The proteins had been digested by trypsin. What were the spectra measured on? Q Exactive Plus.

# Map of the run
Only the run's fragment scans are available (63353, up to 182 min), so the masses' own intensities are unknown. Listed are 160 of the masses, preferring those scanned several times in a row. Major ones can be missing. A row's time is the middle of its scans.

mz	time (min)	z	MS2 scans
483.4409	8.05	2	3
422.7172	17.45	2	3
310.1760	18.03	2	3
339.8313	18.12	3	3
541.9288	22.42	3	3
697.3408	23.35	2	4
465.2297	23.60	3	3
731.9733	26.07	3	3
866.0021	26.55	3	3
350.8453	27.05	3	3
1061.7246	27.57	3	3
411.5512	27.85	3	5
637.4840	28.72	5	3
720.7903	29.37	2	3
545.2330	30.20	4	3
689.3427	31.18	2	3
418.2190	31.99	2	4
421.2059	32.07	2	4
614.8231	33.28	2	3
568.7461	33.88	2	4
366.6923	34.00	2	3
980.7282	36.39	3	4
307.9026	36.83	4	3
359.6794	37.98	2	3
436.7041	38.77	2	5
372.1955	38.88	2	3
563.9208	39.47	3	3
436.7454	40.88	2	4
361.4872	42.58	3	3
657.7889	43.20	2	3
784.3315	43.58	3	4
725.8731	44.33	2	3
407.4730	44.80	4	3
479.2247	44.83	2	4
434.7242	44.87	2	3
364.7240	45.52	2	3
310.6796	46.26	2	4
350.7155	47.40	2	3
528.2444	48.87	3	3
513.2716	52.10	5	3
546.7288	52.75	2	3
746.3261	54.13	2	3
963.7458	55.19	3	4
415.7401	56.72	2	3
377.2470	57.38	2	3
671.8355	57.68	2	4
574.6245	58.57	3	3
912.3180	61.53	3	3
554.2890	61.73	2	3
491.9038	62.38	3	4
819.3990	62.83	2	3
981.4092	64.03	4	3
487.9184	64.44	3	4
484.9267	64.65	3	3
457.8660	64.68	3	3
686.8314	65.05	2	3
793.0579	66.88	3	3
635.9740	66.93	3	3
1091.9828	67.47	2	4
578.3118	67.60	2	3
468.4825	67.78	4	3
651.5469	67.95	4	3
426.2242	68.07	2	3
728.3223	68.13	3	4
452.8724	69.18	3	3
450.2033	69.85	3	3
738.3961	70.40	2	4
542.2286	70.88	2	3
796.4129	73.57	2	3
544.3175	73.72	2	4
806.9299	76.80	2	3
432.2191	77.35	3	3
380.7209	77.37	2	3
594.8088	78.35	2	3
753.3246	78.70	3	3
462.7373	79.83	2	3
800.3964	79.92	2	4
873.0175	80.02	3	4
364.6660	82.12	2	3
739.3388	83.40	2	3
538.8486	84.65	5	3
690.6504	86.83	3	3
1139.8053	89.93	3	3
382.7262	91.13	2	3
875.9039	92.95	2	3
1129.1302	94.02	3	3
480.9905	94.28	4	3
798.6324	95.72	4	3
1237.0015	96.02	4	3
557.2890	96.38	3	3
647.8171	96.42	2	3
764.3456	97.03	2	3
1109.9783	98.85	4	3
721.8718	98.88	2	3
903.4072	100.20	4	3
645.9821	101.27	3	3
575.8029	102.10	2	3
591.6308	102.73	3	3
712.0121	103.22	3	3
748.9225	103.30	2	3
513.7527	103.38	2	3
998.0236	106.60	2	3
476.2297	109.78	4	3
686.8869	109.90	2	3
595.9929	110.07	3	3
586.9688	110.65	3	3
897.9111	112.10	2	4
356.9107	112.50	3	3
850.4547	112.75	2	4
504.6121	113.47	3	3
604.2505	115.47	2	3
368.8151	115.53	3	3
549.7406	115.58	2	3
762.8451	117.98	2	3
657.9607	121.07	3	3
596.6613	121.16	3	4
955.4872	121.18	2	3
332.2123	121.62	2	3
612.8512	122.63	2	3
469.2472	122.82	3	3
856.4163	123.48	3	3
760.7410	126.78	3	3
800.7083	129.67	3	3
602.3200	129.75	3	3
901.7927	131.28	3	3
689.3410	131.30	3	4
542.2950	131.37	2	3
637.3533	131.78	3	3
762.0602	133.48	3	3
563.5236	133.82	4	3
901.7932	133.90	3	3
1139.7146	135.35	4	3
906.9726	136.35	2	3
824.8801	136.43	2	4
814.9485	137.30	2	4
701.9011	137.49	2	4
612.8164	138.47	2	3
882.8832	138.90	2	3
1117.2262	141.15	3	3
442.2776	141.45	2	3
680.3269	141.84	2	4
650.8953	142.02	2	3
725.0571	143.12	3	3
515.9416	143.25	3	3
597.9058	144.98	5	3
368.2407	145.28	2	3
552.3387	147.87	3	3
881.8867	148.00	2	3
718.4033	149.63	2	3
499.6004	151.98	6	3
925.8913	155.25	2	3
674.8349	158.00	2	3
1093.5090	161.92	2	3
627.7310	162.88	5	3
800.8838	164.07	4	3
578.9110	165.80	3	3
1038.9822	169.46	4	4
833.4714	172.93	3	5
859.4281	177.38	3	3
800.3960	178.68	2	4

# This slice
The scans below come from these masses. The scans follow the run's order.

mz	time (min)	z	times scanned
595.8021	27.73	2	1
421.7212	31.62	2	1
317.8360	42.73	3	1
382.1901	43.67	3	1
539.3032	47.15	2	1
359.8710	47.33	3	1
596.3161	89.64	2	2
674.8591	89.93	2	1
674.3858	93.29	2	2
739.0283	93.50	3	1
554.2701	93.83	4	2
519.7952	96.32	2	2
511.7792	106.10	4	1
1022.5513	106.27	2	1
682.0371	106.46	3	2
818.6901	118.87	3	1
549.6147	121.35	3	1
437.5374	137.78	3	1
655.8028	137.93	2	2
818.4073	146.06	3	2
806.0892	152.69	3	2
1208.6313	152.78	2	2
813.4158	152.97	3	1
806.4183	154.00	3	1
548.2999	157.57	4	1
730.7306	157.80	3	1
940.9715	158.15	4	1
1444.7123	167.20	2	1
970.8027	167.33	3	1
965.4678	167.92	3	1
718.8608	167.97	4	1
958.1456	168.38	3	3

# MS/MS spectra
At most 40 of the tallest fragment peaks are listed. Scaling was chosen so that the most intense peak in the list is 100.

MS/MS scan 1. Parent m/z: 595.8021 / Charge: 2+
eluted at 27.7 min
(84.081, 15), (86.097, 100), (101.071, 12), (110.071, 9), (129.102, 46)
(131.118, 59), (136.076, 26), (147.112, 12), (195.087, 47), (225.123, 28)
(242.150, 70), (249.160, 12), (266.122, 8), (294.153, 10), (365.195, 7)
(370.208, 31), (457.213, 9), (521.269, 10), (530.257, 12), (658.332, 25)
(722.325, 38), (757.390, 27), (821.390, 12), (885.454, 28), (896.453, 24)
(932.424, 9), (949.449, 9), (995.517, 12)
Ranked matches:
1. LQQVHQYM[+15.9949]K, 0.99
Interpreted peaks: [(147.112, "y1"), (294.153, "y2"), (457.213, "y3"), (722.325, "y5"), (821.390, "y6"), (949.449, "y7"), (242.150, "b2"), (370.208, "b3"), (129.102, "y1-H2O"), (521.269, "y4-CH4SO"), (658.332, "y5-CH4SO"), (885.454, "y7-CH4SO"), (932.424, "y7-NH3"), (225.123, "b2-NH3"), (266.122, "internal HQ"), (365.195, "internal QVH"), (84.081, "imm. K-NH3"), (86.097, "imm. L/I"), (101.071, "imm. Q"), (110.071, "imm. H"), (136.076, "imm. Y")]

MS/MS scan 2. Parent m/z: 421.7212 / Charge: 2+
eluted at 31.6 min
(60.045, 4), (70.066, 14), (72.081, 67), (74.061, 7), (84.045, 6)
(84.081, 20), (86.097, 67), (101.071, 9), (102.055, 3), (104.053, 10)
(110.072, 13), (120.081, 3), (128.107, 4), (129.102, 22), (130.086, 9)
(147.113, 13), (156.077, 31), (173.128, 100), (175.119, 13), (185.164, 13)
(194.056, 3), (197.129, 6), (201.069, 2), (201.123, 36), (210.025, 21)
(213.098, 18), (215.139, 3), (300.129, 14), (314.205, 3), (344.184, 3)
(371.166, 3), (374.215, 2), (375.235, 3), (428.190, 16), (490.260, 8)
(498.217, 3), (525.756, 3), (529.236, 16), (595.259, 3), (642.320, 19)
Ranked matches:
1. TVLTGASGH, 0.99
Interpreted peaks: [(156.077, "y1"), (213.098, "y2"), (300.129, "y3"), (371.166, "y4"), (428.190, "y5"), (529.236, "y6"), (642.320, "y7"), (201.123, "b2"), (314.205, "b3"), (74.061, "a1"), (173.128, "a2"), (197.129, "internal LT-H2O"), (215.139, "internal LT"), (60.045, "imm. S"), (72.081, "imm. V"), (86.097, "imm. L/I"), (110.072, "imm. H")]

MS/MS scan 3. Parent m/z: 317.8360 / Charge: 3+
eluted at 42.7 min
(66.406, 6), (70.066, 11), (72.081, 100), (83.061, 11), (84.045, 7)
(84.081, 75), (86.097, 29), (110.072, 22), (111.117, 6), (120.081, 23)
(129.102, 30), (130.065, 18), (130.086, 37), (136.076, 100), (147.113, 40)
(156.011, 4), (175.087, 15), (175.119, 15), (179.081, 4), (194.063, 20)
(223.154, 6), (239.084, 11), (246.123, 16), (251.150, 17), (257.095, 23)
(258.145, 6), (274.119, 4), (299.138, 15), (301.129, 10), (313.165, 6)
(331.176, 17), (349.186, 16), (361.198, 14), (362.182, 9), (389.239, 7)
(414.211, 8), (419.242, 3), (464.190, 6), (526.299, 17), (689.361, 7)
Ranked matches:
1. VYYHLEK, 0.99
Interpreted peaks: [(147.113, "y1"), (389.239, "y3"), (526.299, "y4"), (689.361, "y5"), (129.102, "y1-H2O"), (130.086, "y1-NH3"), (258.145, "y2-H2O"), (223.154, "internal HL-CO"), (251.150, "internal HL"), (301.129, "internal YH"), (414.211, "internal YHL"), (464.190, "internal YYH"), (72.081, "imm. V"), (84.045, "imm. E-H2O"), (84.081, "imm. K-NH3"), (86.097, "imm. L/I"), (110.072, "imm. H"), (136.076, "imm. Y")]

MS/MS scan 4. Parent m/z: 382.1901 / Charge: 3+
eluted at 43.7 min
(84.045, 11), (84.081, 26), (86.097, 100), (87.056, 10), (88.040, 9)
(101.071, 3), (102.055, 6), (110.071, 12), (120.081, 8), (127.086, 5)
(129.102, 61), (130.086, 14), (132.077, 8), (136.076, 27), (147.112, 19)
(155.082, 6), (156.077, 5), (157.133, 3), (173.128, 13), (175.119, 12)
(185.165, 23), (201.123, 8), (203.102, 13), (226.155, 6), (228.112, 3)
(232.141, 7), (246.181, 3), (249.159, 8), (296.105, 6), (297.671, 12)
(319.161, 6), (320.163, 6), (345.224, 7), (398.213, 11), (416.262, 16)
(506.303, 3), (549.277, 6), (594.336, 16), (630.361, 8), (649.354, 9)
Ranked matches:
1. NC[+57.0215]YLPVHNK, 0.30
Interpreted peaks: [(147.112, "y1"), (398.213, "y3"), (594.336, "y5"), (297.671, "y5(2+)"), (129.102, "y1-H2O"), (130.086, "y1-NH3"), (87.056, "a1"), (84.081, "imm. K-NH3"), (86.097, "imm. L/I"), (110.071, "imm. H"), (136.076, "imm. Y")]

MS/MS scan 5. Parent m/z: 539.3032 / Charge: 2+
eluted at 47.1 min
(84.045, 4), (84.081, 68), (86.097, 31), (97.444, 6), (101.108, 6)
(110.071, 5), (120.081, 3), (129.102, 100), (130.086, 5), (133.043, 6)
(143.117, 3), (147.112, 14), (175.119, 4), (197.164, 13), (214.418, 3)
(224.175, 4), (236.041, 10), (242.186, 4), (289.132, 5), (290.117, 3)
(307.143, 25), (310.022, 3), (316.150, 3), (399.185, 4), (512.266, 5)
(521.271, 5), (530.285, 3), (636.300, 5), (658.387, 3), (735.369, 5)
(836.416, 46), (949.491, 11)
Ranked matches:
1. KITVDTIC[+57.0215]K, 0.99
Interpreted peaks: [(147.112, "y1"), (307.143, "y2"), (521.271, "y4"), (636.300, "y5"), (735.369, "y6"), (836.416, "y7"), (949.491, "y8"), (242.186, "b2"), (129.102, "y1-H2O"), (130.086, "y1-NH3"), (289.132, "y2-H2O"), (290.117, "y2-NH3"), (224.175, "b2-H2O"), (101.108, "a1"), (316.150, "internal TVD"), (84.081, "imm. K-NH3"), (86.097, "imm. L/I"), (133.043, "imm. C(cam)")]

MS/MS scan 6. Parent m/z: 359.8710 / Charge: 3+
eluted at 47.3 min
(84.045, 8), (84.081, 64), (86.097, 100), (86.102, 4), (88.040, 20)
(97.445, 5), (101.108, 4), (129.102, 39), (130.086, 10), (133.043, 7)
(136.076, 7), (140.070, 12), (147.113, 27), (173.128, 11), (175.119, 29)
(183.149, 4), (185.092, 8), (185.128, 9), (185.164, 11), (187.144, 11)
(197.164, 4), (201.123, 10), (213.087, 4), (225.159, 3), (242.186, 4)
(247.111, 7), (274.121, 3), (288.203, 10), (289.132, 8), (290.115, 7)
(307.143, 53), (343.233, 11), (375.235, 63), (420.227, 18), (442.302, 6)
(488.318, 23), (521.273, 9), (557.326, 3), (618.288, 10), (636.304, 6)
Same neutral mass as scan 5, in a different charge state and at about the same time. The peaks in common include that scan's b2, y1, y2, y4 and y5.
Ranked matches:
1. KITVDTIC[+57.0215]K, 0.99
Interpreted peaks: [(147.113, "y1"), (307.143, "y2"), (420.227, "y3"), (521.273, "y4"), (636.304, "y5"), (242.186, "b2"), (343.233, "b3"), (442.302, "b4"), (557.326, "b5"), (129.102, "y1-H2O"), (130.086, "y1-NH3"), (289.132, "y2-H2O"), (290.115, "y2-NH3"), (618.288, "y5-H2O"), (225.159, "b2-NH3"), (101.108, "a1"), (173.128, "internal TV-CO"), (201.123, "internal TV"), (274.121, "internal IC[+57.0215]"), (84.081, "imm. K-NH3"), (86.097, "imm. L/I"), (88.040, "imm. D"), (133.043, "imm. C(cam)")]

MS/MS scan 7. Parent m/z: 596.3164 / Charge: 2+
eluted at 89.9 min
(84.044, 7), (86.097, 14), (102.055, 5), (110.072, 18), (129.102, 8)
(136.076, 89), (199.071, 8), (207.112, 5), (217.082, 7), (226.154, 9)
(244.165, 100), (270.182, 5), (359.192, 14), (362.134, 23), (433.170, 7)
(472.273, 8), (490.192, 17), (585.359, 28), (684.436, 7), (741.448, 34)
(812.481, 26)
Ranked matches:
1. ESYAGVILDPK, 0.99
Interpreted peaks: [(244.165, "y2"), (359.192, "y3"), (472.273, "y4"), (585.359, "y5"), (741.448, "y7"), (812.481, "y8"), (217.082, "b2"), (129.102, "y1-H2O"), (226.154, "y2-H2O"), (199.071, "b2-H2O"), (362.134, "b3-H2O"), (433.170, "b4-H2O"), (490.192, "b5-H2O"), (102.055, "a1"), (270.182, "internal GVI"), (84.044, "imm. E-H2O"), (86.097, "imm. L/I"), (136.076, "imm. Y")]

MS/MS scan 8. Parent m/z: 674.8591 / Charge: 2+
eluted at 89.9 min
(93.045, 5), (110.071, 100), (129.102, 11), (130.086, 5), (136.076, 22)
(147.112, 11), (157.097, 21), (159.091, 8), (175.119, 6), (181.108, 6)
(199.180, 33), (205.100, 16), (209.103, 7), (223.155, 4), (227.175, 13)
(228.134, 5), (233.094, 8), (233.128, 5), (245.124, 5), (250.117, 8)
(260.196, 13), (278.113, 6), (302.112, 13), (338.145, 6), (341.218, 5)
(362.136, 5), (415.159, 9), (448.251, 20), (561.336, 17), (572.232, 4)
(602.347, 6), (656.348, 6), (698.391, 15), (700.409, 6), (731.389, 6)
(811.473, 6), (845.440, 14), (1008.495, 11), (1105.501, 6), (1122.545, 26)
Ranked matches:
1. ILNYNENDIIK, 0.99
Interpreted peaks: [(147.112, "y1"), (260.196, "y2"), (602.347, "y5"), (731.389, "y6"), (845.440, "y7"), (1008.495, "y8"), (1122.545, "y9"), (227.175, "b2"), (341.218, "b3"), (129.102, "y1-H2O"), (130.086, "y1-NH3"), (1105.501, "y9-NH3"), (199.180, "a2"), (136.076, "imm. Y")]

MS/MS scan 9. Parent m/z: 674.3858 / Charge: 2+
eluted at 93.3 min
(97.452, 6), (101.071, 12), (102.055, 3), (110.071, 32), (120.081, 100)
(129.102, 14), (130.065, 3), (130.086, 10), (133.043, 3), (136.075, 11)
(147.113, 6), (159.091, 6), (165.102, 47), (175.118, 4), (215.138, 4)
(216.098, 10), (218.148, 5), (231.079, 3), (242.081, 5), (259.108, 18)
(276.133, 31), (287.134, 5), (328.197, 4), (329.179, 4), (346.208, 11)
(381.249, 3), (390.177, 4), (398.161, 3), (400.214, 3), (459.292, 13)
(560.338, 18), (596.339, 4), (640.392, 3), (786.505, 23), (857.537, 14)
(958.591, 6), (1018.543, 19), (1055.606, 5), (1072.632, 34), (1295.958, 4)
Ranked matches:
1. FQNTAILTIQAK, 0.99
Interpreted peaks: [(147.113, "y1"), (218.148, "y2"), (346.208, "y3"), (459.292, "y4"), (560.338, "y5"), (786.505, "y7"), (857.537, "y8"), (958.591, "y9"), (1072.632, "y10"), (276.133, "b2"), (390.177, "b3"), (129.102, "y1-H2O"), (130.086, "y1-NH3"), (328.197, "y3-H2O"), (329.179, "y3-NH3"), (1055.606, "y10-NH3"), (259.108, "b2-NH3"), (215.138, "internal LT"), (216.098, "internal NT"), (287.134, "internal NTA"), (101.071, "imm. Q"), (120.081, "imm. F")]

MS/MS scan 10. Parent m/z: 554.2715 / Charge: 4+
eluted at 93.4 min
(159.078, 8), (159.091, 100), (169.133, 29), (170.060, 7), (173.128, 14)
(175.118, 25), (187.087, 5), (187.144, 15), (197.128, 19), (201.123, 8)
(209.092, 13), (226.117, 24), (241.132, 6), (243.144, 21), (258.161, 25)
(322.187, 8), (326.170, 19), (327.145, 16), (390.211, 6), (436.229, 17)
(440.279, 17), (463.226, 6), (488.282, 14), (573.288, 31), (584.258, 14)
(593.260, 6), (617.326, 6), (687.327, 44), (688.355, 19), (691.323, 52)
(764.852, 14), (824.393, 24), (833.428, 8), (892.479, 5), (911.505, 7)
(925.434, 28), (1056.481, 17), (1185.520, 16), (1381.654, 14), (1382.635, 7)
Ranked matches:
1. GTWVNKFPVEMTHNHNFR, 0.99
Interpreted peaks: [(175.118, "y1"), (322.187, "y2"), (436.229, "y3"), (573.288, "y4"), (687.327, "y5"), (824.393, "y6"), (925.434, "y7"), (463.226, "y7(2+)"), (1056.481, "y8"), (1185.520, "y9"), (593.260, "y9(2+)"), (1381.654, "y11"), (691.323, "y11(2+)"), (764.852, "y12(2+)"), (159.078, "b2"), (833.428, "b7"), (584.258, "y9-H2O(2+)"), (327.145, "b3-H2O"), (169.133, "internal PV-CO"), (197.128, "internal PV"), (243.144, "internal NK"), (326.170, "internal PVE"), (390.211, "internal NKF"), (159.091, "imm. W")]

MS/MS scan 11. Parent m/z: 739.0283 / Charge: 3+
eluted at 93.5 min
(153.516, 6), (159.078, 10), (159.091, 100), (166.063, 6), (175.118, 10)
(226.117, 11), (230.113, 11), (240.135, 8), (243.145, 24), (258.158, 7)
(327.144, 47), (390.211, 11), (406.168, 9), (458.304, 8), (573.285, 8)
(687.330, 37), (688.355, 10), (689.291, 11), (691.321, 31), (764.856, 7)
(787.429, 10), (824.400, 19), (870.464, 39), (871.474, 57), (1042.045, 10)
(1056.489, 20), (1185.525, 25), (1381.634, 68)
Ranked matches:
1. GTWVNKFPVEMTHNHNFR selected as M+1, 0.99
Interpreted peaks: [(175.118, "y1"), (573.285, "y4"), (687.330, "y5"), (824.400, "y6"), (1056.489, "y8"), (1185.525, "y9"), (1381.634, "y11"), (691.321, "y11(2+)"), (764.856, "y12(2+)"), (159.078, "b2"), (327.144, "b3-H2O"), (243.145, "internal NK"), (390.211, "internal NKF"), (159.091, "imm. W")]

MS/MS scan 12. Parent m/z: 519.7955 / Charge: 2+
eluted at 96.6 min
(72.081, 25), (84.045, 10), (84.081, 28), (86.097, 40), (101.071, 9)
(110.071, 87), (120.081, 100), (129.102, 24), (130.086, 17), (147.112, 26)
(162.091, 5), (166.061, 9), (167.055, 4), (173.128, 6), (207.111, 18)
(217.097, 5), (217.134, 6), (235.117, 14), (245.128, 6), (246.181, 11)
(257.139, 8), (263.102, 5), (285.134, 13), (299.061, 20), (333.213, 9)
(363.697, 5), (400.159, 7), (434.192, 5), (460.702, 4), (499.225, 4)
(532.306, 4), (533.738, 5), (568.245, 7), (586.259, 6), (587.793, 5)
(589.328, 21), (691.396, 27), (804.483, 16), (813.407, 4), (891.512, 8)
Ranked matches:
1. FSLGSTISVK, 0.99
Interpreted peaks: [(147.112, "y1"), (246.181, "y2"), (333.213, "y3"), (691.396, "y7"), (804.483, "y8"), (891.512, "y9"), (129.102, "y1-H2O"), (130.086, "y1-NH3"), (217.097, "b2-H2O"), (207.111, "a2"), (72.081, "imm. V"), (84.081, "imm. K-NH3"), (86.097, "imm. L/I"), (120.081, "imm. F")]

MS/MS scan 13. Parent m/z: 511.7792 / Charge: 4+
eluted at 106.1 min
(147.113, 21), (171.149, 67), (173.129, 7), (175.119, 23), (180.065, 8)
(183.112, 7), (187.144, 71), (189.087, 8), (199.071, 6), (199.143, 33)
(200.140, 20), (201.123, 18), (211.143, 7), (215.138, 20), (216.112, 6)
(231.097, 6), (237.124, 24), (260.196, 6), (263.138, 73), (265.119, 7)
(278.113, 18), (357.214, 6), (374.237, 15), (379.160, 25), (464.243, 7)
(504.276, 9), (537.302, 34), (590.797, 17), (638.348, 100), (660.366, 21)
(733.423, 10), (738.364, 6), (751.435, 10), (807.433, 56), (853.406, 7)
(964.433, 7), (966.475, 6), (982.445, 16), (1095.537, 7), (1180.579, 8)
Ranked matches:
1. VVETHKIEEDLLTYNIK, 0.99
Interpreted peaks: [(147.113, "y1"), (260.196, "y2"), (374.237, "y3"), (537.302, "y4"), (638.348, "y5"), (751.435, "y6"), (199.143, "b2"), (1180.579, "b10"), (590.797, "b10(2+)"), (357.214, "y3-NH3"), (733.423, "y6-H2O"), (171.149, "a2"), (379.160, "internal TYN")]

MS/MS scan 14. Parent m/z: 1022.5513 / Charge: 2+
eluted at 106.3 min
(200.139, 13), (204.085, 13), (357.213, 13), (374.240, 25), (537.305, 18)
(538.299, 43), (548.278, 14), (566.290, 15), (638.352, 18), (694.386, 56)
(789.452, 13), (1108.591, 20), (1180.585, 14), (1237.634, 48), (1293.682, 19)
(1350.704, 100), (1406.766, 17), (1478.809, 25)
The same neutral mass as scan 13, at another charge and at about the same time. Recurring here: that scan's b10, y3, y4 and y5.
Ranked matches:
1. VVETHKIEEDLLTYNIK, 0.99
Interpreted peaks: [(374.240, "y3"), (537.305, "y4"), (638.352, "y5"), (1108.591, "y9"), (1237.634, "y10"), (1350.704, "y11"), (1478.809, "y12"), (566.290, "b5"), (694.386, "b6"), (1180.585, "b10"), (1293.682, "b11"), (1406.766, "b12"), (357.213, "y3-NH3"), (548.278, "b5-H2O"), (789.452, "b7-H2O"), (538.299, "a5")]

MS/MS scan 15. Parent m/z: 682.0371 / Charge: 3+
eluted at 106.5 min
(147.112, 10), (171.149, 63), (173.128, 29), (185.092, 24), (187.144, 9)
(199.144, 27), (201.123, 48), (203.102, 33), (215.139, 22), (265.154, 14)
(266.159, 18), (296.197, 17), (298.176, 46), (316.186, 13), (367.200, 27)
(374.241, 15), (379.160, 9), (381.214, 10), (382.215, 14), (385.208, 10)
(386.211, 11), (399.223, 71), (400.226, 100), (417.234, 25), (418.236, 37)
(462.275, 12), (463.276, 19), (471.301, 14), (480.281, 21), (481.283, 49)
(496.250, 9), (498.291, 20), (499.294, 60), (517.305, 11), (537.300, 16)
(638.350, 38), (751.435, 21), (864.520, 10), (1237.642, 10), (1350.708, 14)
The same neutral mass as scan 14, in a different charge state and at about the same time. Shared peaks include scan 14's y3, y4, y5, y10 and y11.
Ranked matches:
1. VVETHKIEEDLLTYNIK, 0.99
Interpreted peaks: [(147.112, "y1"), (374.241, "y3"), (537.300, "y4"), (638.350, "y5"), (751.435, "y6"), (864.520, "y7"), (1237.642, "y10"), (1350.708, "y11"), (199.144, "b2"), (171.149, "a2"), (379.160, "internal TYN"), (496.250, "internal ETHK")]

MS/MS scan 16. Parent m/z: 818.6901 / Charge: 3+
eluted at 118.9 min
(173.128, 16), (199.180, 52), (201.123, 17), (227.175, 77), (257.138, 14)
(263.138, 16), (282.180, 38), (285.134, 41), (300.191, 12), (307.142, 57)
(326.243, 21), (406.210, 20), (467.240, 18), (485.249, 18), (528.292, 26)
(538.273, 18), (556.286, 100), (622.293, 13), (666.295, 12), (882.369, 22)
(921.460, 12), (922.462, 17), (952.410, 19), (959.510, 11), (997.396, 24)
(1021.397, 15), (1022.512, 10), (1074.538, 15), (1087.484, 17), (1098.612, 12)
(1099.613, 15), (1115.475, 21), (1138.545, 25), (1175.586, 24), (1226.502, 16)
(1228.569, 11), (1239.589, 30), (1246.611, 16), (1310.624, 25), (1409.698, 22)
Ranked matches:
1. LSVLC[+57.0215]QDNYLTQDSEEMVC[+57.0215]K with a sodium ion in place of a proton (+21.982 Da) (unlocalised), 0.90
Interpreted peaks: [(307.142, "y2"), (406.210, "y3"), (666.295, "y5"), (882.369, "y7"), (997.396, "y8"), (1226.502, "y10"), (1021.397, "y16(2+)"), (201.123, "b2"), (300.191, "b3"), (952.410, "b8"), (1115.475, "b9"), (1228.569, "b10"), (282.180, "b3-H2O"), (173.128, "a2"), (1087.484, "a9")]

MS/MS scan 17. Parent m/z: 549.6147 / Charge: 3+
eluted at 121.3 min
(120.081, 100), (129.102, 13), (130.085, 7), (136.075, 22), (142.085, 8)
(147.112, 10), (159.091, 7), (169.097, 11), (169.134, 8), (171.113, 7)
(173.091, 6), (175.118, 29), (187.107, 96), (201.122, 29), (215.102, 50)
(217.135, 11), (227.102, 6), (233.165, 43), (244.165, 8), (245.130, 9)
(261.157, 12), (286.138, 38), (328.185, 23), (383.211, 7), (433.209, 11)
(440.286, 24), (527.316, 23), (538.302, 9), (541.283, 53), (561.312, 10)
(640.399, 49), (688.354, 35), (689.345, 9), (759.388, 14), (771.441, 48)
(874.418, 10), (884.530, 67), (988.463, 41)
Ranked matches:
1. LGDIFINDAFGTAHR, 0.99
Interpreted peaks: [(175.118, "y1"), (383.211, "y3"), (541.283, "y5"), (688.354, "y6"), (759.388, "y7"), (874.418, "y8"), (988.463, "y9"), (171.113, "b2"), (286.138, "b3"), (433.209, "internal GDIF"), (120.081, "imm. F")]

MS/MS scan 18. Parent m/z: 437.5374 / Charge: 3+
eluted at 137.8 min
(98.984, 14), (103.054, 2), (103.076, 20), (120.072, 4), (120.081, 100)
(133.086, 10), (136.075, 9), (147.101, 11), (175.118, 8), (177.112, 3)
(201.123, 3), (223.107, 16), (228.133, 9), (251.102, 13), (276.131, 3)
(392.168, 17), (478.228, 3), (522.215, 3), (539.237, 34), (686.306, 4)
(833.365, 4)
Ranked matches:
1. SYVQFFFGC[+57.0215]R, 0.99
Interpreted peaks: [(175.118, "y1"), (392.168, "y3"), (539.237, "y4"), (686.306, "y5"), (833.365, "y6"), (251.102, "b2"), (478.228, "b4"), (522.215, "y4-NH3"), (223.107, "a2"), (228.133, "internal VQ"), (276.131, "internal QF"), (120.081, "imm. F"), (136.075, "imm. Y")]

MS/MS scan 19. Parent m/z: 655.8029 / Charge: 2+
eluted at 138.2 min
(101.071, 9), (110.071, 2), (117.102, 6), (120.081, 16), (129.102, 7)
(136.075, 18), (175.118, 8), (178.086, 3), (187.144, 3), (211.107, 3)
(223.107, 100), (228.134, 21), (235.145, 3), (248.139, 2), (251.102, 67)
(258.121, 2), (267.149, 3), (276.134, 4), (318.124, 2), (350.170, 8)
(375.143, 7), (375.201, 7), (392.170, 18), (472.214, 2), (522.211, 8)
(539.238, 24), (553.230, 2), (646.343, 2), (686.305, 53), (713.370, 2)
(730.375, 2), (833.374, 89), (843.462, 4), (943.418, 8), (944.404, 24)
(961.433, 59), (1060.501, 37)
Same neutral mass as scan 18, at another charge and at about the same time. Recurring here: scan 18's b2, y1, y3, y4, y5 and y6.
Ranked matches:
1. SYVQFFFGC[+57.0215]R, 0.99
Interpreted peaks: [(175.118, "y1"), (392.170, "y3"), (539.238, "y4"), (686.305, "y5"), (833.374, "y6"), (961.433, "y7"), (1060.501, "y8"), (251.102, "b2"), (350.170, "b3"), (318.124, "y2-NH3"), (375.143, "y3-NH3"), (522.211, "y4-NH3"), (944.404, "y7-NH3"), (223.107, "a2"), (228.134, "internal VQ"), (248.139, "internal QF-CO"), (276.134, "internal QF"), (375.201, "internal VQF"), (101.071, "imm. Q"), (120.081, "imm. F"), (136.075, "imm. Y")]

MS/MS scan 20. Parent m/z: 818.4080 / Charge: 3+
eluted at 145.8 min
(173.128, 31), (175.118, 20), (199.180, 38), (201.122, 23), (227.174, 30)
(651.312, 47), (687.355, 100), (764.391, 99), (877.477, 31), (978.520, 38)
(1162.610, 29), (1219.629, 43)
Ranked matches:
1. VTLSC[+57.0215]VGGMSLEGPSTLLC[+57.0215]GSSLK, 0.90
Interpreted peaks: [(651.312, "y6"), (764.391, "y7"), (877.477, "y8"), (978.520, "y9"), (1162.610, "y11"), (1219.629, "y12"), (201.122, "b2"), (173.128, "a2"), (199.180, "internal LL-CO"), (227.174, "internal LL")]

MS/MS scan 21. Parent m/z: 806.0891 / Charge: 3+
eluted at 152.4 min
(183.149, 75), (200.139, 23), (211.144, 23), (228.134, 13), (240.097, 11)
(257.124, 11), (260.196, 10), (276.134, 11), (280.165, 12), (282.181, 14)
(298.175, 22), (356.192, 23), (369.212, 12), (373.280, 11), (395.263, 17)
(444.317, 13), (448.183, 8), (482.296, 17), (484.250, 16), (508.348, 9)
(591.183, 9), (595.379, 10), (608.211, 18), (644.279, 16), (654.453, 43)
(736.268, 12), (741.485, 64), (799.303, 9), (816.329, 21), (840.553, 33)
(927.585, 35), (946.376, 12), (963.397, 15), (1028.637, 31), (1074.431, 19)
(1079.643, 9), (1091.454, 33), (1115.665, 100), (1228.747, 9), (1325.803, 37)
Ranked matches:
1. NLQQC[+57.0215]DGFQPISTSVSPLALIK, 0.99
Interpreted peaks: [(260.196, "y2"), (373.280, "y3"), (444.317, "y4"), (654.453, "y6"), (741.485, "y7"), (840.553, "y8"), (927.585, "y9"), (1028.637, "y10"), (1115.665, "y11"), (1228.747, "y12"), (1325.803, "y13"), (228.134, "b2"), (356.192, "b3"), (484.250, "b4"), (644.279, "b5"), (816.329, "b7"), (963.397, "b8"), (1091.454, "b9"), (799.303, "b7-NH3"), (946.376, "b8-NH3"), (1074.431, "b9-NH3"), (200.139, "a2"), (183.149, "internal PI-CO"), (211.144, "internal PI"), (257.124, "internal QQ"), (276.134, "internal FQ"), (280.165, "internal PIS-H2O"), (282.181, "internal PLA"), (298.175, "internal PIS"), (369.212, "internal SPLA"), (395.263, "internal PLAL"), (448.183, "internal DGFQ"), (508.348, "internal PLALI")]

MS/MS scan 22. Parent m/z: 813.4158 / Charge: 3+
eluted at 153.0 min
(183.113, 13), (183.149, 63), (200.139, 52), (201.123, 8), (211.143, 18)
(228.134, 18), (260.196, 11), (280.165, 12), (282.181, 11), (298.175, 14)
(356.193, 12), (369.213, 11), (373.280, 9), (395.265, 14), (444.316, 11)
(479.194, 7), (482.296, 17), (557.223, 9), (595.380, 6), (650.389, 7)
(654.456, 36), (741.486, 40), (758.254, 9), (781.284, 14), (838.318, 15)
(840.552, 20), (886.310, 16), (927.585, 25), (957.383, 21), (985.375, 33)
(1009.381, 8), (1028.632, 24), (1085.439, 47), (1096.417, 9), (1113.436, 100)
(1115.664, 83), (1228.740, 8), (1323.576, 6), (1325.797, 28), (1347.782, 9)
Relative to scan 21, this peptide measures about 21.98 Da heavier. Recurring here: that scan's y6, y7, y8, y9, y10, y11, y12 and y13. Moved by the same mass: that scan's b8 to 985.375, b9 to 1113.436.
Ranked matches:
1. NLQQC[+57.0215]DGFQPISTSVSPLALIK plus a sodium ion in place of a proton (+21.982 Da), site not determined, 0.90
Interpreted peaks: [(260.196, "y2"), (373.280, "y3"), (444.316, "y4"), (654.456, "y6"), (741.486, "y7"), (840.552, "y8"), (927.585, "y9"), (1028.632, "y10"), (1115.664, "y11"), (1228.740, "y12"), (1325.797, "y13"), (228.134, "b2"), (356.193, "b3"), (781.284, "b6"), (985.375, "b8"), (1113.436, "b9"), (1323.576, "b11"), (1096.417, "b9-NH3"), (200.139, "a2"), (957.383, "a8"), (1085.439, "a9"), (183.113, "internal IS-H2O"), (183.149, "internal PI-CO"), (201.123, "internal IS"), (211.143, "internal PI"), (280.165, "internal PIS-H2O"), (282.181, "internal PLA"), (298.175, "internal PIS"), (369.213, "internal SPLA"), (395.265, "internal PLAL")]

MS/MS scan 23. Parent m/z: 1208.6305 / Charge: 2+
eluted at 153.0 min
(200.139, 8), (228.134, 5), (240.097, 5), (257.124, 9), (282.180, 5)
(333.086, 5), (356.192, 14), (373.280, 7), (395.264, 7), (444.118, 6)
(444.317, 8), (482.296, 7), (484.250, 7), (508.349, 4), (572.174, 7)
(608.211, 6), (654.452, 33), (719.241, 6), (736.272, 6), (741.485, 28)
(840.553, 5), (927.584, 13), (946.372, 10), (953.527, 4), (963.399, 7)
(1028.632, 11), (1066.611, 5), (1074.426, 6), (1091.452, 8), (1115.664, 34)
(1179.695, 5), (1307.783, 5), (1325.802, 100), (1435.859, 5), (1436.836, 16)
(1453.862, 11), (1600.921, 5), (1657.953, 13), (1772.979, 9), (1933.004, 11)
Same neutral mass as scan 21, at another charge. Shared peaks include scan 21's y4, y6, y7, y8, y9, y10, y11 and y13.
Ranked matches:
1. NLQQC[+57.0215]DGFQPISTSVSPLALIK, 0.99
Interpreted peaks: [(373.280, "y3"), (444.317, "y4"), (654.452, "y6"), (741.485, "y7"), (840.553, "y8"), (927.584, "y9"), (1028.632, "y10"), (1115.664, "y11"), (1325.802, "y13"), (1453.862, "y14"), (1600.921, "y15"), (1657.953, "y16"), (1772.979, "y17"), (1933.004, "y18"), (228.134, "b2"), (356.192, "b3"), (484.250, "b4"), (963.399, "b8"), (1091.452, "b9"), (1307.783, "y13-H2O"), (1435.859, "y14-H2O"), (1436.836, "y14-NH3"), (946.372, "b8-NH3"), (1074.426, "b9-NH3"), (200.139, "a2"), (257.124, "internal QQ"), (282.180, "internal PLA"), (333.086, "internal C[+57.0215]DG"), (395.264, "internal PLAL"), (508.349, "internal PLALI")]

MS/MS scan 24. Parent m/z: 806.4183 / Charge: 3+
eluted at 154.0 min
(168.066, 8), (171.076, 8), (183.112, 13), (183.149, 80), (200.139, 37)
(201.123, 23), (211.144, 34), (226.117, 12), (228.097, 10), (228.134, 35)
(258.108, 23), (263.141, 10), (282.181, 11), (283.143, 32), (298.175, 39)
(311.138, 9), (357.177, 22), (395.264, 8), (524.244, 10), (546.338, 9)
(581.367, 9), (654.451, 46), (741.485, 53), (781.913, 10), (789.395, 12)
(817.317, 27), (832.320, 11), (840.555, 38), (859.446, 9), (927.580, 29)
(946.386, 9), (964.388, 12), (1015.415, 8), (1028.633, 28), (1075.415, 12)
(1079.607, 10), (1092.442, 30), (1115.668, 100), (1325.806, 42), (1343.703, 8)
Against scan 23, this peptide measures about 0.99 Da heavier. The peaks in common include that scan's b2, y6, y7, y8, y9, y10, y11 and y13. Moved by the same mass: scan 23's b3 to 357.177, b8 to 964.388, b9 to 1092.442.
Ranked matches:
1. NLQ[+0.9840]QC[+57.0215]DGFQPISTSVSPLALIK, 0.90
2. N[+0.9840]LQQC[+57.0215]DGFQPISTSVSPLALIK, 0.05
Interpreted peaks for the first candidate: [(654.451, "y6"), (741.485, "y7"), (840.555, "y8"), (927.580, "y9"), (1028.633, "y10"), (1115.668, "y11"), (1325.806, "y13"), (228.134, "b2"), (357.177, "b3"), (817.317, "b7"), (964.388, "b8"), (1092.442, "b9"), (1075.415, "b9-NH3"), (200.139, "a2"), (183.112, "internal IS-H2O"), (183.149, "internal PI-CO"), (201.123, "internal IS"), (211.144, "internal PI"), (226.117, "internal QP"), (258.108, "internal Q[+0.9840]Q"), (282.181, "internal PLA"), (298.175, "internal PIS"), (395.264, "internal PLAL")]

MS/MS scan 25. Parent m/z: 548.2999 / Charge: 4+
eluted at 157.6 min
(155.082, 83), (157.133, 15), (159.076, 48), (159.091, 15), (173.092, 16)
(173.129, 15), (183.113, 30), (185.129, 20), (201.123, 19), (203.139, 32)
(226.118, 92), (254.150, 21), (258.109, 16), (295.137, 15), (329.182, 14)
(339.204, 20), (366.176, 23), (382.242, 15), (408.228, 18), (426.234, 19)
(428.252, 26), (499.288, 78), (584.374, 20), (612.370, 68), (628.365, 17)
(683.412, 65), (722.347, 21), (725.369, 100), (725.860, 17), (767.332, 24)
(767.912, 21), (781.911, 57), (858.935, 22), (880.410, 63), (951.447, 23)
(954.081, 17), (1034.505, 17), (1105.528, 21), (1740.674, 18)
Ranked matches:
1. KIADALASAAGHLDDLPGALSAL, 0.90
Interpreted peaks: [(203.139, "y2"), (628.365, "y7"), (428.252, "b4"), (499.288, "b5"), (612.370, "b6"), (683.412, "b7"), (725.369, "b15(2+)"), (781.911, "b16(2+)"), (858.935, "b18(2+)"), (185.129, "y2-H2O"), (584.374, "a6"), (226.118, "internal PGA"), (258.109, "internal ADA"), (329.182, "internal GALS"), (339.204, "internal LPGA"), (366.176, "internal HLD"), (426.234, "internal PGALS")]

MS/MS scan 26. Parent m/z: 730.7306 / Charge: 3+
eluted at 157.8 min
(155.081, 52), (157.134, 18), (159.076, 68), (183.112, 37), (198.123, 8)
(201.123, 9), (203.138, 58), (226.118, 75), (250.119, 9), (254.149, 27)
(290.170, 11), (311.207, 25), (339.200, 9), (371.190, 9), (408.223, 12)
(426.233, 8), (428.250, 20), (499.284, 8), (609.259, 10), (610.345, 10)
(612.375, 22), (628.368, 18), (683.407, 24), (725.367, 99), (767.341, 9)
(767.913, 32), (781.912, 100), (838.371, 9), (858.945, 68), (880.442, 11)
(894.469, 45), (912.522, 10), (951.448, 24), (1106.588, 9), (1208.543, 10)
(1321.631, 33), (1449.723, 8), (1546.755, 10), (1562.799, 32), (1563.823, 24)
The same neutral mass as scan 25, at another charge and at about the same time. The peaks in common include that scan's b5, b6, b7, b15(2+), b16(2+), b18(2+), y2 and y7.
Ranked matches:
1. KIADALASAAGHLDDLPGALSAL, 0.99
Interpreted peaks: [(203.138, "y2"), (290.170, "y3"), (628.368, "y7"), (428.250, "b4"), (499.284, "b5"), (612.375, "b6"), (683.407, "b7"), (912.522, "b10"), (1106.588, "b12"), (610.345, "b13(2+)"), (1449.723, "b15"), (725.367, "b15(2+)"), (1562.799, "b16"), (781.912, "b16(2+)"), (858.945, "b18(2+)"), (894.469, "b19(2+)"), (155.081, "internal PG"), (159.076, "internal AS"), (183.112, "internal LS-H2O"), (201.123, "internal LS"), (226.118, "internal PGA"), (339.200, "internal LPGA"), (371.190, "internal IADA"), (426.233, "internal PGALS")]

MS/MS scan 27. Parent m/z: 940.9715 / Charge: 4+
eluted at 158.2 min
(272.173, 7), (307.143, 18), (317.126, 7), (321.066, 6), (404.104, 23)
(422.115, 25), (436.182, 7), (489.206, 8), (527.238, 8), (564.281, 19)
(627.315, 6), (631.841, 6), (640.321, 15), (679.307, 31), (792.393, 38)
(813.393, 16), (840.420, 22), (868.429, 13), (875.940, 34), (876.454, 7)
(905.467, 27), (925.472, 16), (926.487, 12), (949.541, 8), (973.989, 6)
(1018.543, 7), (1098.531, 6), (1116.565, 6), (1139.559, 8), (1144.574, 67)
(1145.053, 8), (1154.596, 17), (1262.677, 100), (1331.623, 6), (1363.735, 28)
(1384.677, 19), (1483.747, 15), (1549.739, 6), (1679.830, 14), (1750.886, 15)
Ranked matches:
1. ASKPGWWLLDTEVGENQVAGMQTPFLIIDKEC[+57.0215]K, 0.99
Interpreted peaks: [(307.143, "y2"), (436.182, "y3"), (564.281, "y4"), (679.307, "y5"), (792.393, "y6"), (905.467, "y7"), (1018.543, "y8"), (1262.677, "y10"), (631.841, "y10(2+)"), (1363.735, "y11"), (1679.830, "y14"), (840.420, "y14(2+)"), (1750.886, "y15"), (875.940, "y15(2+)"), (925.472, "y16(2+)"), (1139.559, "y20(2+)"), (627.315, "b6"), (813.393, "b7"), (926.487, "b8"), (1154.596, "b10"), (1384.677, "b12"), (1483.747, "b13"), (317.126, "internal GMQ"), (527.238, "internal PGWW"), (640.321, "internal PGWWL")]

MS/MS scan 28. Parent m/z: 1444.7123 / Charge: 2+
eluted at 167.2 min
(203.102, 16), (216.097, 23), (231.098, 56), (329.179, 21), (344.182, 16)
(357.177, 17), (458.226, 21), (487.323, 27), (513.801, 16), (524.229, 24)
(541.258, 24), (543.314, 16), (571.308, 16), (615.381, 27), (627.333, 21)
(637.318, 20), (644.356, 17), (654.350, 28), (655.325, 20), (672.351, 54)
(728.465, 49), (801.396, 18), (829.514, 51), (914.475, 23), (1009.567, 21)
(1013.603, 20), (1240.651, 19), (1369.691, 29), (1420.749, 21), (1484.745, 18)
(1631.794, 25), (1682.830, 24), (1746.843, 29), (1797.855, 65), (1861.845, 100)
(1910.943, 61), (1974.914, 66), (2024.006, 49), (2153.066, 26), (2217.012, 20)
Ranked matches:
1. TELTNIELLDDFDEYTM[+15.9949]TIQQVIK, 0.99
Interpreted peaks: [(487.323, "y4"), (615.381, "y5"), (728.465, "y6"), (829.514, "y7"), (1240.651, "y10"), (1369.691, "y11"), (1484.745, "y12"), (1631.794, "y13"), (1746.843, "y14"), (1861.845, "y15"), (1974.914, "y16"), (231.098, "b2"), (344.182, "b3"), (672.351, "b6"), (801.396, "b7"), (914.475, "b8"), (1013.603, "y9-CH4SO"), (1682.830, "y14-CH4SO"), (1797.855, "y15-CH4SO"), (1910.943, "y16-CH4SO"), (2024.006, "y17-CH4SO"), (2153.066, "y18-CH4SO"), (541.258, "b5-H2O"), (654.350, "b6-H2O"), (655.325, "b6-NH3"), (1009.567, "b9-H2O"), (203.102, "a2"), (644.356, "a6"), (216.097, "internal TN"), (329.179, "internal LTN"), (357.177, "internal NIE"), (458.226, "internal ELTN")]

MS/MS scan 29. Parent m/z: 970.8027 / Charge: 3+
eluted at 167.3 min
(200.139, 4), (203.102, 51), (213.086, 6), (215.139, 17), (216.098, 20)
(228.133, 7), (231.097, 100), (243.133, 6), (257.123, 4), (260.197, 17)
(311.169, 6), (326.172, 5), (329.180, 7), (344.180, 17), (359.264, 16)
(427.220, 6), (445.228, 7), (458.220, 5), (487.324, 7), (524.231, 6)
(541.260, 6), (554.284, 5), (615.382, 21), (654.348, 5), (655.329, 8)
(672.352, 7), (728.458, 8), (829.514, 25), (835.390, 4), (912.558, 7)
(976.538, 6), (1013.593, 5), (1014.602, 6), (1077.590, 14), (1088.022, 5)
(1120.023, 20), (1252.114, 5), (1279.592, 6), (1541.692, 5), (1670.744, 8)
Compared with scan 28, the neutral mass is about 21.98 Da heavier. The peaks in common include that scan's b2, b3, b6, y4, y5, y6 and y7.
Ranked matches:
1. TELTNIELLDDFDEYTM[+15.9949]TIQQVIK with a sodium ion in place of a proton (+21.982 Da); the site is not settled, 0.90
Interpreted peaks: [(260.197, "y2"), (359.264, "y3"), (487.324, "y4"), (615.382, "y5"), (728.458, "y6"), (829.514, "y7"), (976.538, "y8"), (1077.590, "y9"), (1120.023, "y18(2+)"), (231.097, "b2"), (344.180, "b3"), (445.228, "b4"), (672.352, "b6"), (1279.592, "b11"), (1541.692, "b13"), (1670.744, "b14"), (1013.593, "y9-CH4SO"), (1088.022, "y18-CH4SO(2+)"), (213.086, "b2-H2O"), (326.172, "b3-H2O"), (427.220, "b4-H2O"), (541.260, "b5-H2O"), (654.348, "b6-H2O"), (655.329, "b6-NH3"), (203.102, "a2"), (200.139, "internal NI-CO"), (215.139, "internal LT"), (216.098, "internal TN"), (228.133, "internal NI"), (243.133, "internal EL"), (257.123, "internal QQ"), (311.169, "internal LTN-H2O"), (329.180, "internal LTN"), (458.220, "internal ELTN"), (1014.602, "y9-CH4SO isotope")]

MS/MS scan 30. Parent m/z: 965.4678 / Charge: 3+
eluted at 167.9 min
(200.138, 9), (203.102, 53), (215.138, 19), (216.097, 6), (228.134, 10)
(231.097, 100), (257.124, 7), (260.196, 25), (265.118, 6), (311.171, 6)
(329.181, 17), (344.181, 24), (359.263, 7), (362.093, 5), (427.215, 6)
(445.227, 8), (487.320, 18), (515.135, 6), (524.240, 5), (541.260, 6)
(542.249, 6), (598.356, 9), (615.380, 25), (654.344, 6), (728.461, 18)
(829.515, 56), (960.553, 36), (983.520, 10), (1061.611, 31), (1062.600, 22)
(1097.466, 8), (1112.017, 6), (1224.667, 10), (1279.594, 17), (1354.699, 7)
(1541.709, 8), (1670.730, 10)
Relative to scan 29, this peptide measures about 16.00 Da lighter. Recurring here: scan 29's b13, b14, y2, y3, y4, y5, y6 and y7. Shifted by that mass, divided by the ion's charge: scan 29's y8 to 960.553, y18(2+) to 1112.017.
Ranked matches:
1. TELTNIELLDDFDEYTMTIQQVIK with a sodium ion in place of a proton (+21.982 Da); the site is not settled, 0.90
Interpreted peaks: [(260.196, "y2"), (359.263, "y3"), (487.320, "y4"), (615.380, "y5"), (728.461, "y6"), (829.515, "y7"), (960.553, "y8"), (1061.611, "y9"), (1224.667, "y10"), (1112.017, "y18(2+)"), (231.097, "b2"), (344.181, "b3"), (445.227, "b4"), (1279.594, "b11"), (1541.709, "b13"), (1670.730, "b14"), (598.356, "y5-NH3"), (427.215, "b4-H2O"), (541.260, "b5-H2O"), (542.249, "b5-NH3"), (654.344, "b6-H2O"), (203.102, "a2"), (200.138, "internal NI-CO"), (215.138, "internal LT"), (216.097, "internal TN"), (228.134, "internal NI"), (257.124, "internal QQ"), (265.118, "internal YT"), (311.171, "internal LTN-H2O"), (329.181, "internal LTN")]

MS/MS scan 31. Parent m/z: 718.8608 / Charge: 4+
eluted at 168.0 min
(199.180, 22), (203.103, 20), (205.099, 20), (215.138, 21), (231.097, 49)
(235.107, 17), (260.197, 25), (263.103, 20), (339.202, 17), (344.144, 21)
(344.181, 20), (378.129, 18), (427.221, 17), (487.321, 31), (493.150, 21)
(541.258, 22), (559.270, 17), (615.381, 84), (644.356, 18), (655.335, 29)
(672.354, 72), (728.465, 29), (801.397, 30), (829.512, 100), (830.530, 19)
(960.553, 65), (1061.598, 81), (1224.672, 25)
Compared with scan 28, this peptide measures about 16.00 Da lighter. Recurring here: scan 28's b2, b3, b6, b7, y4, y5, y6 and y7. Shifted by that mass: that scan's y10 to 1224.672.
Ranked matches:
1. TELTNIELLDDFDEYTMTIQQVIK, 0.99
Interpreted peaks: [(260.197, "y2"), (487.321, "y4"), (615.381, "y5"), (728.465, "y6"), (829.512, "y7"), (960.553, "y8"), (1061.598, "y9"), (1224.672, "y10"), (231.097, "b2"), (344.181, "b3"), (559.270, "b5"), (672.354, "b6"), (801.397, "b7"), (427.221, "b4-H2O"), (541.258, "b5-H2O"), (655.335, "b6-NH3"), (203.103, "a2"), (644.356, "a6"), (215.138, "internal LT"), (235.107, "internal DF-CO"), (263.103, "internal DF"), (344.144, "internal LDD"), (378.129, "internal DDF")]

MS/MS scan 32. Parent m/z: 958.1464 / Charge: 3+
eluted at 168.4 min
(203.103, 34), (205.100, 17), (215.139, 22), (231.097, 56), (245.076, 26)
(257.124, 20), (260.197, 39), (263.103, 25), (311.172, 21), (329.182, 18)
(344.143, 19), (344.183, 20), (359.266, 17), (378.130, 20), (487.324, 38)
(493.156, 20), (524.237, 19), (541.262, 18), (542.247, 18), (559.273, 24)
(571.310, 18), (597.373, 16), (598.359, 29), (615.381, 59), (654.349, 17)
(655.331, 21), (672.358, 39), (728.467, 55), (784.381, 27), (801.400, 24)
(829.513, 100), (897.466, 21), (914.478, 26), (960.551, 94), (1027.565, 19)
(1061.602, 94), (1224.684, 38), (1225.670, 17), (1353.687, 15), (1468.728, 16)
Same neutral mass as scan 31, in a different charge state and at about the same time. Shared peaks include that scan's b7, y2, y4, y5, y6, y7, y8 and y9.
Ranked matches:
1. TELTNIELLDDFDEYTMTIQQVIK, 0.99
Interpreted peaks: [(260.197, "y2"), (359.266, "y3"), (487.324, "y4"), (615.381, "y5"), (728.467, "y6"), (829.513, "y7"), (960.551, "y8"), (1061.602, "y9"), (1468.728, "y12"), (231.097, "b2"), (344.183, "b3"), (559.273, "b5"), (672.358, "b6"), (801.400, "b7"), (914.478, "b8"), (1027.565, "b9"), (598.359, "y5-NH3"), (541.262, "b5-H2O"), (542.247, "b5-NH3"), (654.349, "b6-H2O"), (655.331, "b6-NH3"), (784.381, "b7-NH3"), (897.466, "b8-NH3"), (203.103, "a2"), (215.139, "internal LT"), (245.076, "internal DE"), (257.124, "internal QQ"), (263.103, "internal DF"), (311.172, "internal LTN-H2O"), (329.182, "internal LTN"), (344.143, "internal LDD"), (378.130, "internal DDF"), (493.156, "internal DDFD")]

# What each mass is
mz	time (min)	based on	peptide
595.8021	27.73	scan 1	LQQVHQYM[+15.9949]K
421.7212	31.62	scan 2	TVLTGASGH
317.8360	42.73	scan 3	VYYHLEK
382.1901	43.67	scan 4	NC[+57.0215]YLPVHNK (only a guess)
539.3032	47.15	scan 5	KITVDTIC[+57.0215]K
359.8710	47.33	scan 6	KITVDTIC[+57.0215]K
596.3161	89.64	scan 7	ESYAGVILDPK
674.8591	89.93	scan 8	ILNYNENDIIK
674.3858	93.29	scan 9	FQNTAILTIQAK
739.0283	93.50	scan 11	GTWVNKFPVEMTHNHNFR selected as M+1
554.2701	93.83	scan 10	GTWVNKFPVEMTHNHNFR
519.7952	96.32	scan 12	FSLGSTISVK
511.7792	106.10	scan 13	VVETHKIEEDLLTYNIK
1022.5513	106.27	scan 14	VVETHKIEEDLLTYNIK
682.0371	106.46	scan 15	VVETHKIEEDLLTYNIK
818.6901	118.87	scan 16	LSVLC[+57.0215]QDNYLTQDSEEMVC[+57.0215]K and a sodium ion in place of a proton (+21.982 Da), position not fixed by the fragments
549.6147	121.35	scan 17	LGDIFINDAFGTAHR
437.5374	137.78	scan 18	SYVQFFFGC[+57.0215]R
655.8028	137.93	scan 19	SYVQFFFGC[+57.0215]R
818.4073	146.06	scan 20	VTLSC[+57.0215]VGGMSLEGPSTLLC[+57.0215]GSSLK
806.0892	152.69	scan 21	NLQQC[+57.0215]DGFQPISTSVSPLALIK
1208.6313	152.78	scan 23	NLQQC[+57.0215]DGFQPISTSVSPLALIK
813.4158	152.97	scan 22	NLQQC[+57.0215]DGFQPISTSVSPLALIK and a sodium ion in place of a proton (+21.982 Da), position not fixed by the fragments
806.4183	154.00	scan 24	NLQ[+0.9840]QC[+57.0215]DGFQPISTSVSPLALIK (site uncertain)
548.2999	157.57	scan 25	KIADALASAAGHLDDLPGALSAL
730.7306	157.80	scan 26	KIADALASAAGHLDDLPGALSAL
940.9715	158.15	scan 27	ASKPGWWLLDTEVGENQVAGMQTPFLIIDKEC[+57.0215]K
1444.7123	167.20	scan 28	TELTNIELLDDFDEYTM[+15.9949]TIQQVIK
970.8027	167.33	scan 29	TELTNIELLDDFDEYTM[+15.9949]TIQQVIK and a sodium ion in place of a proton (+21.982 Da), position not fixed by the fragments
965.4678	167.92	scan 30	TELTNIELLDDFDEYTMTIQQVIK and a sodium ion in place of a proton (+21.982 Da), position not fixed by the fragments
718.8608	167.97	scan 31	TELTNIELLDDFDEYTMTIQQVIK
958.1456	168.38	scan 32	TELTNIELLDDFDEYTMTIQQVIK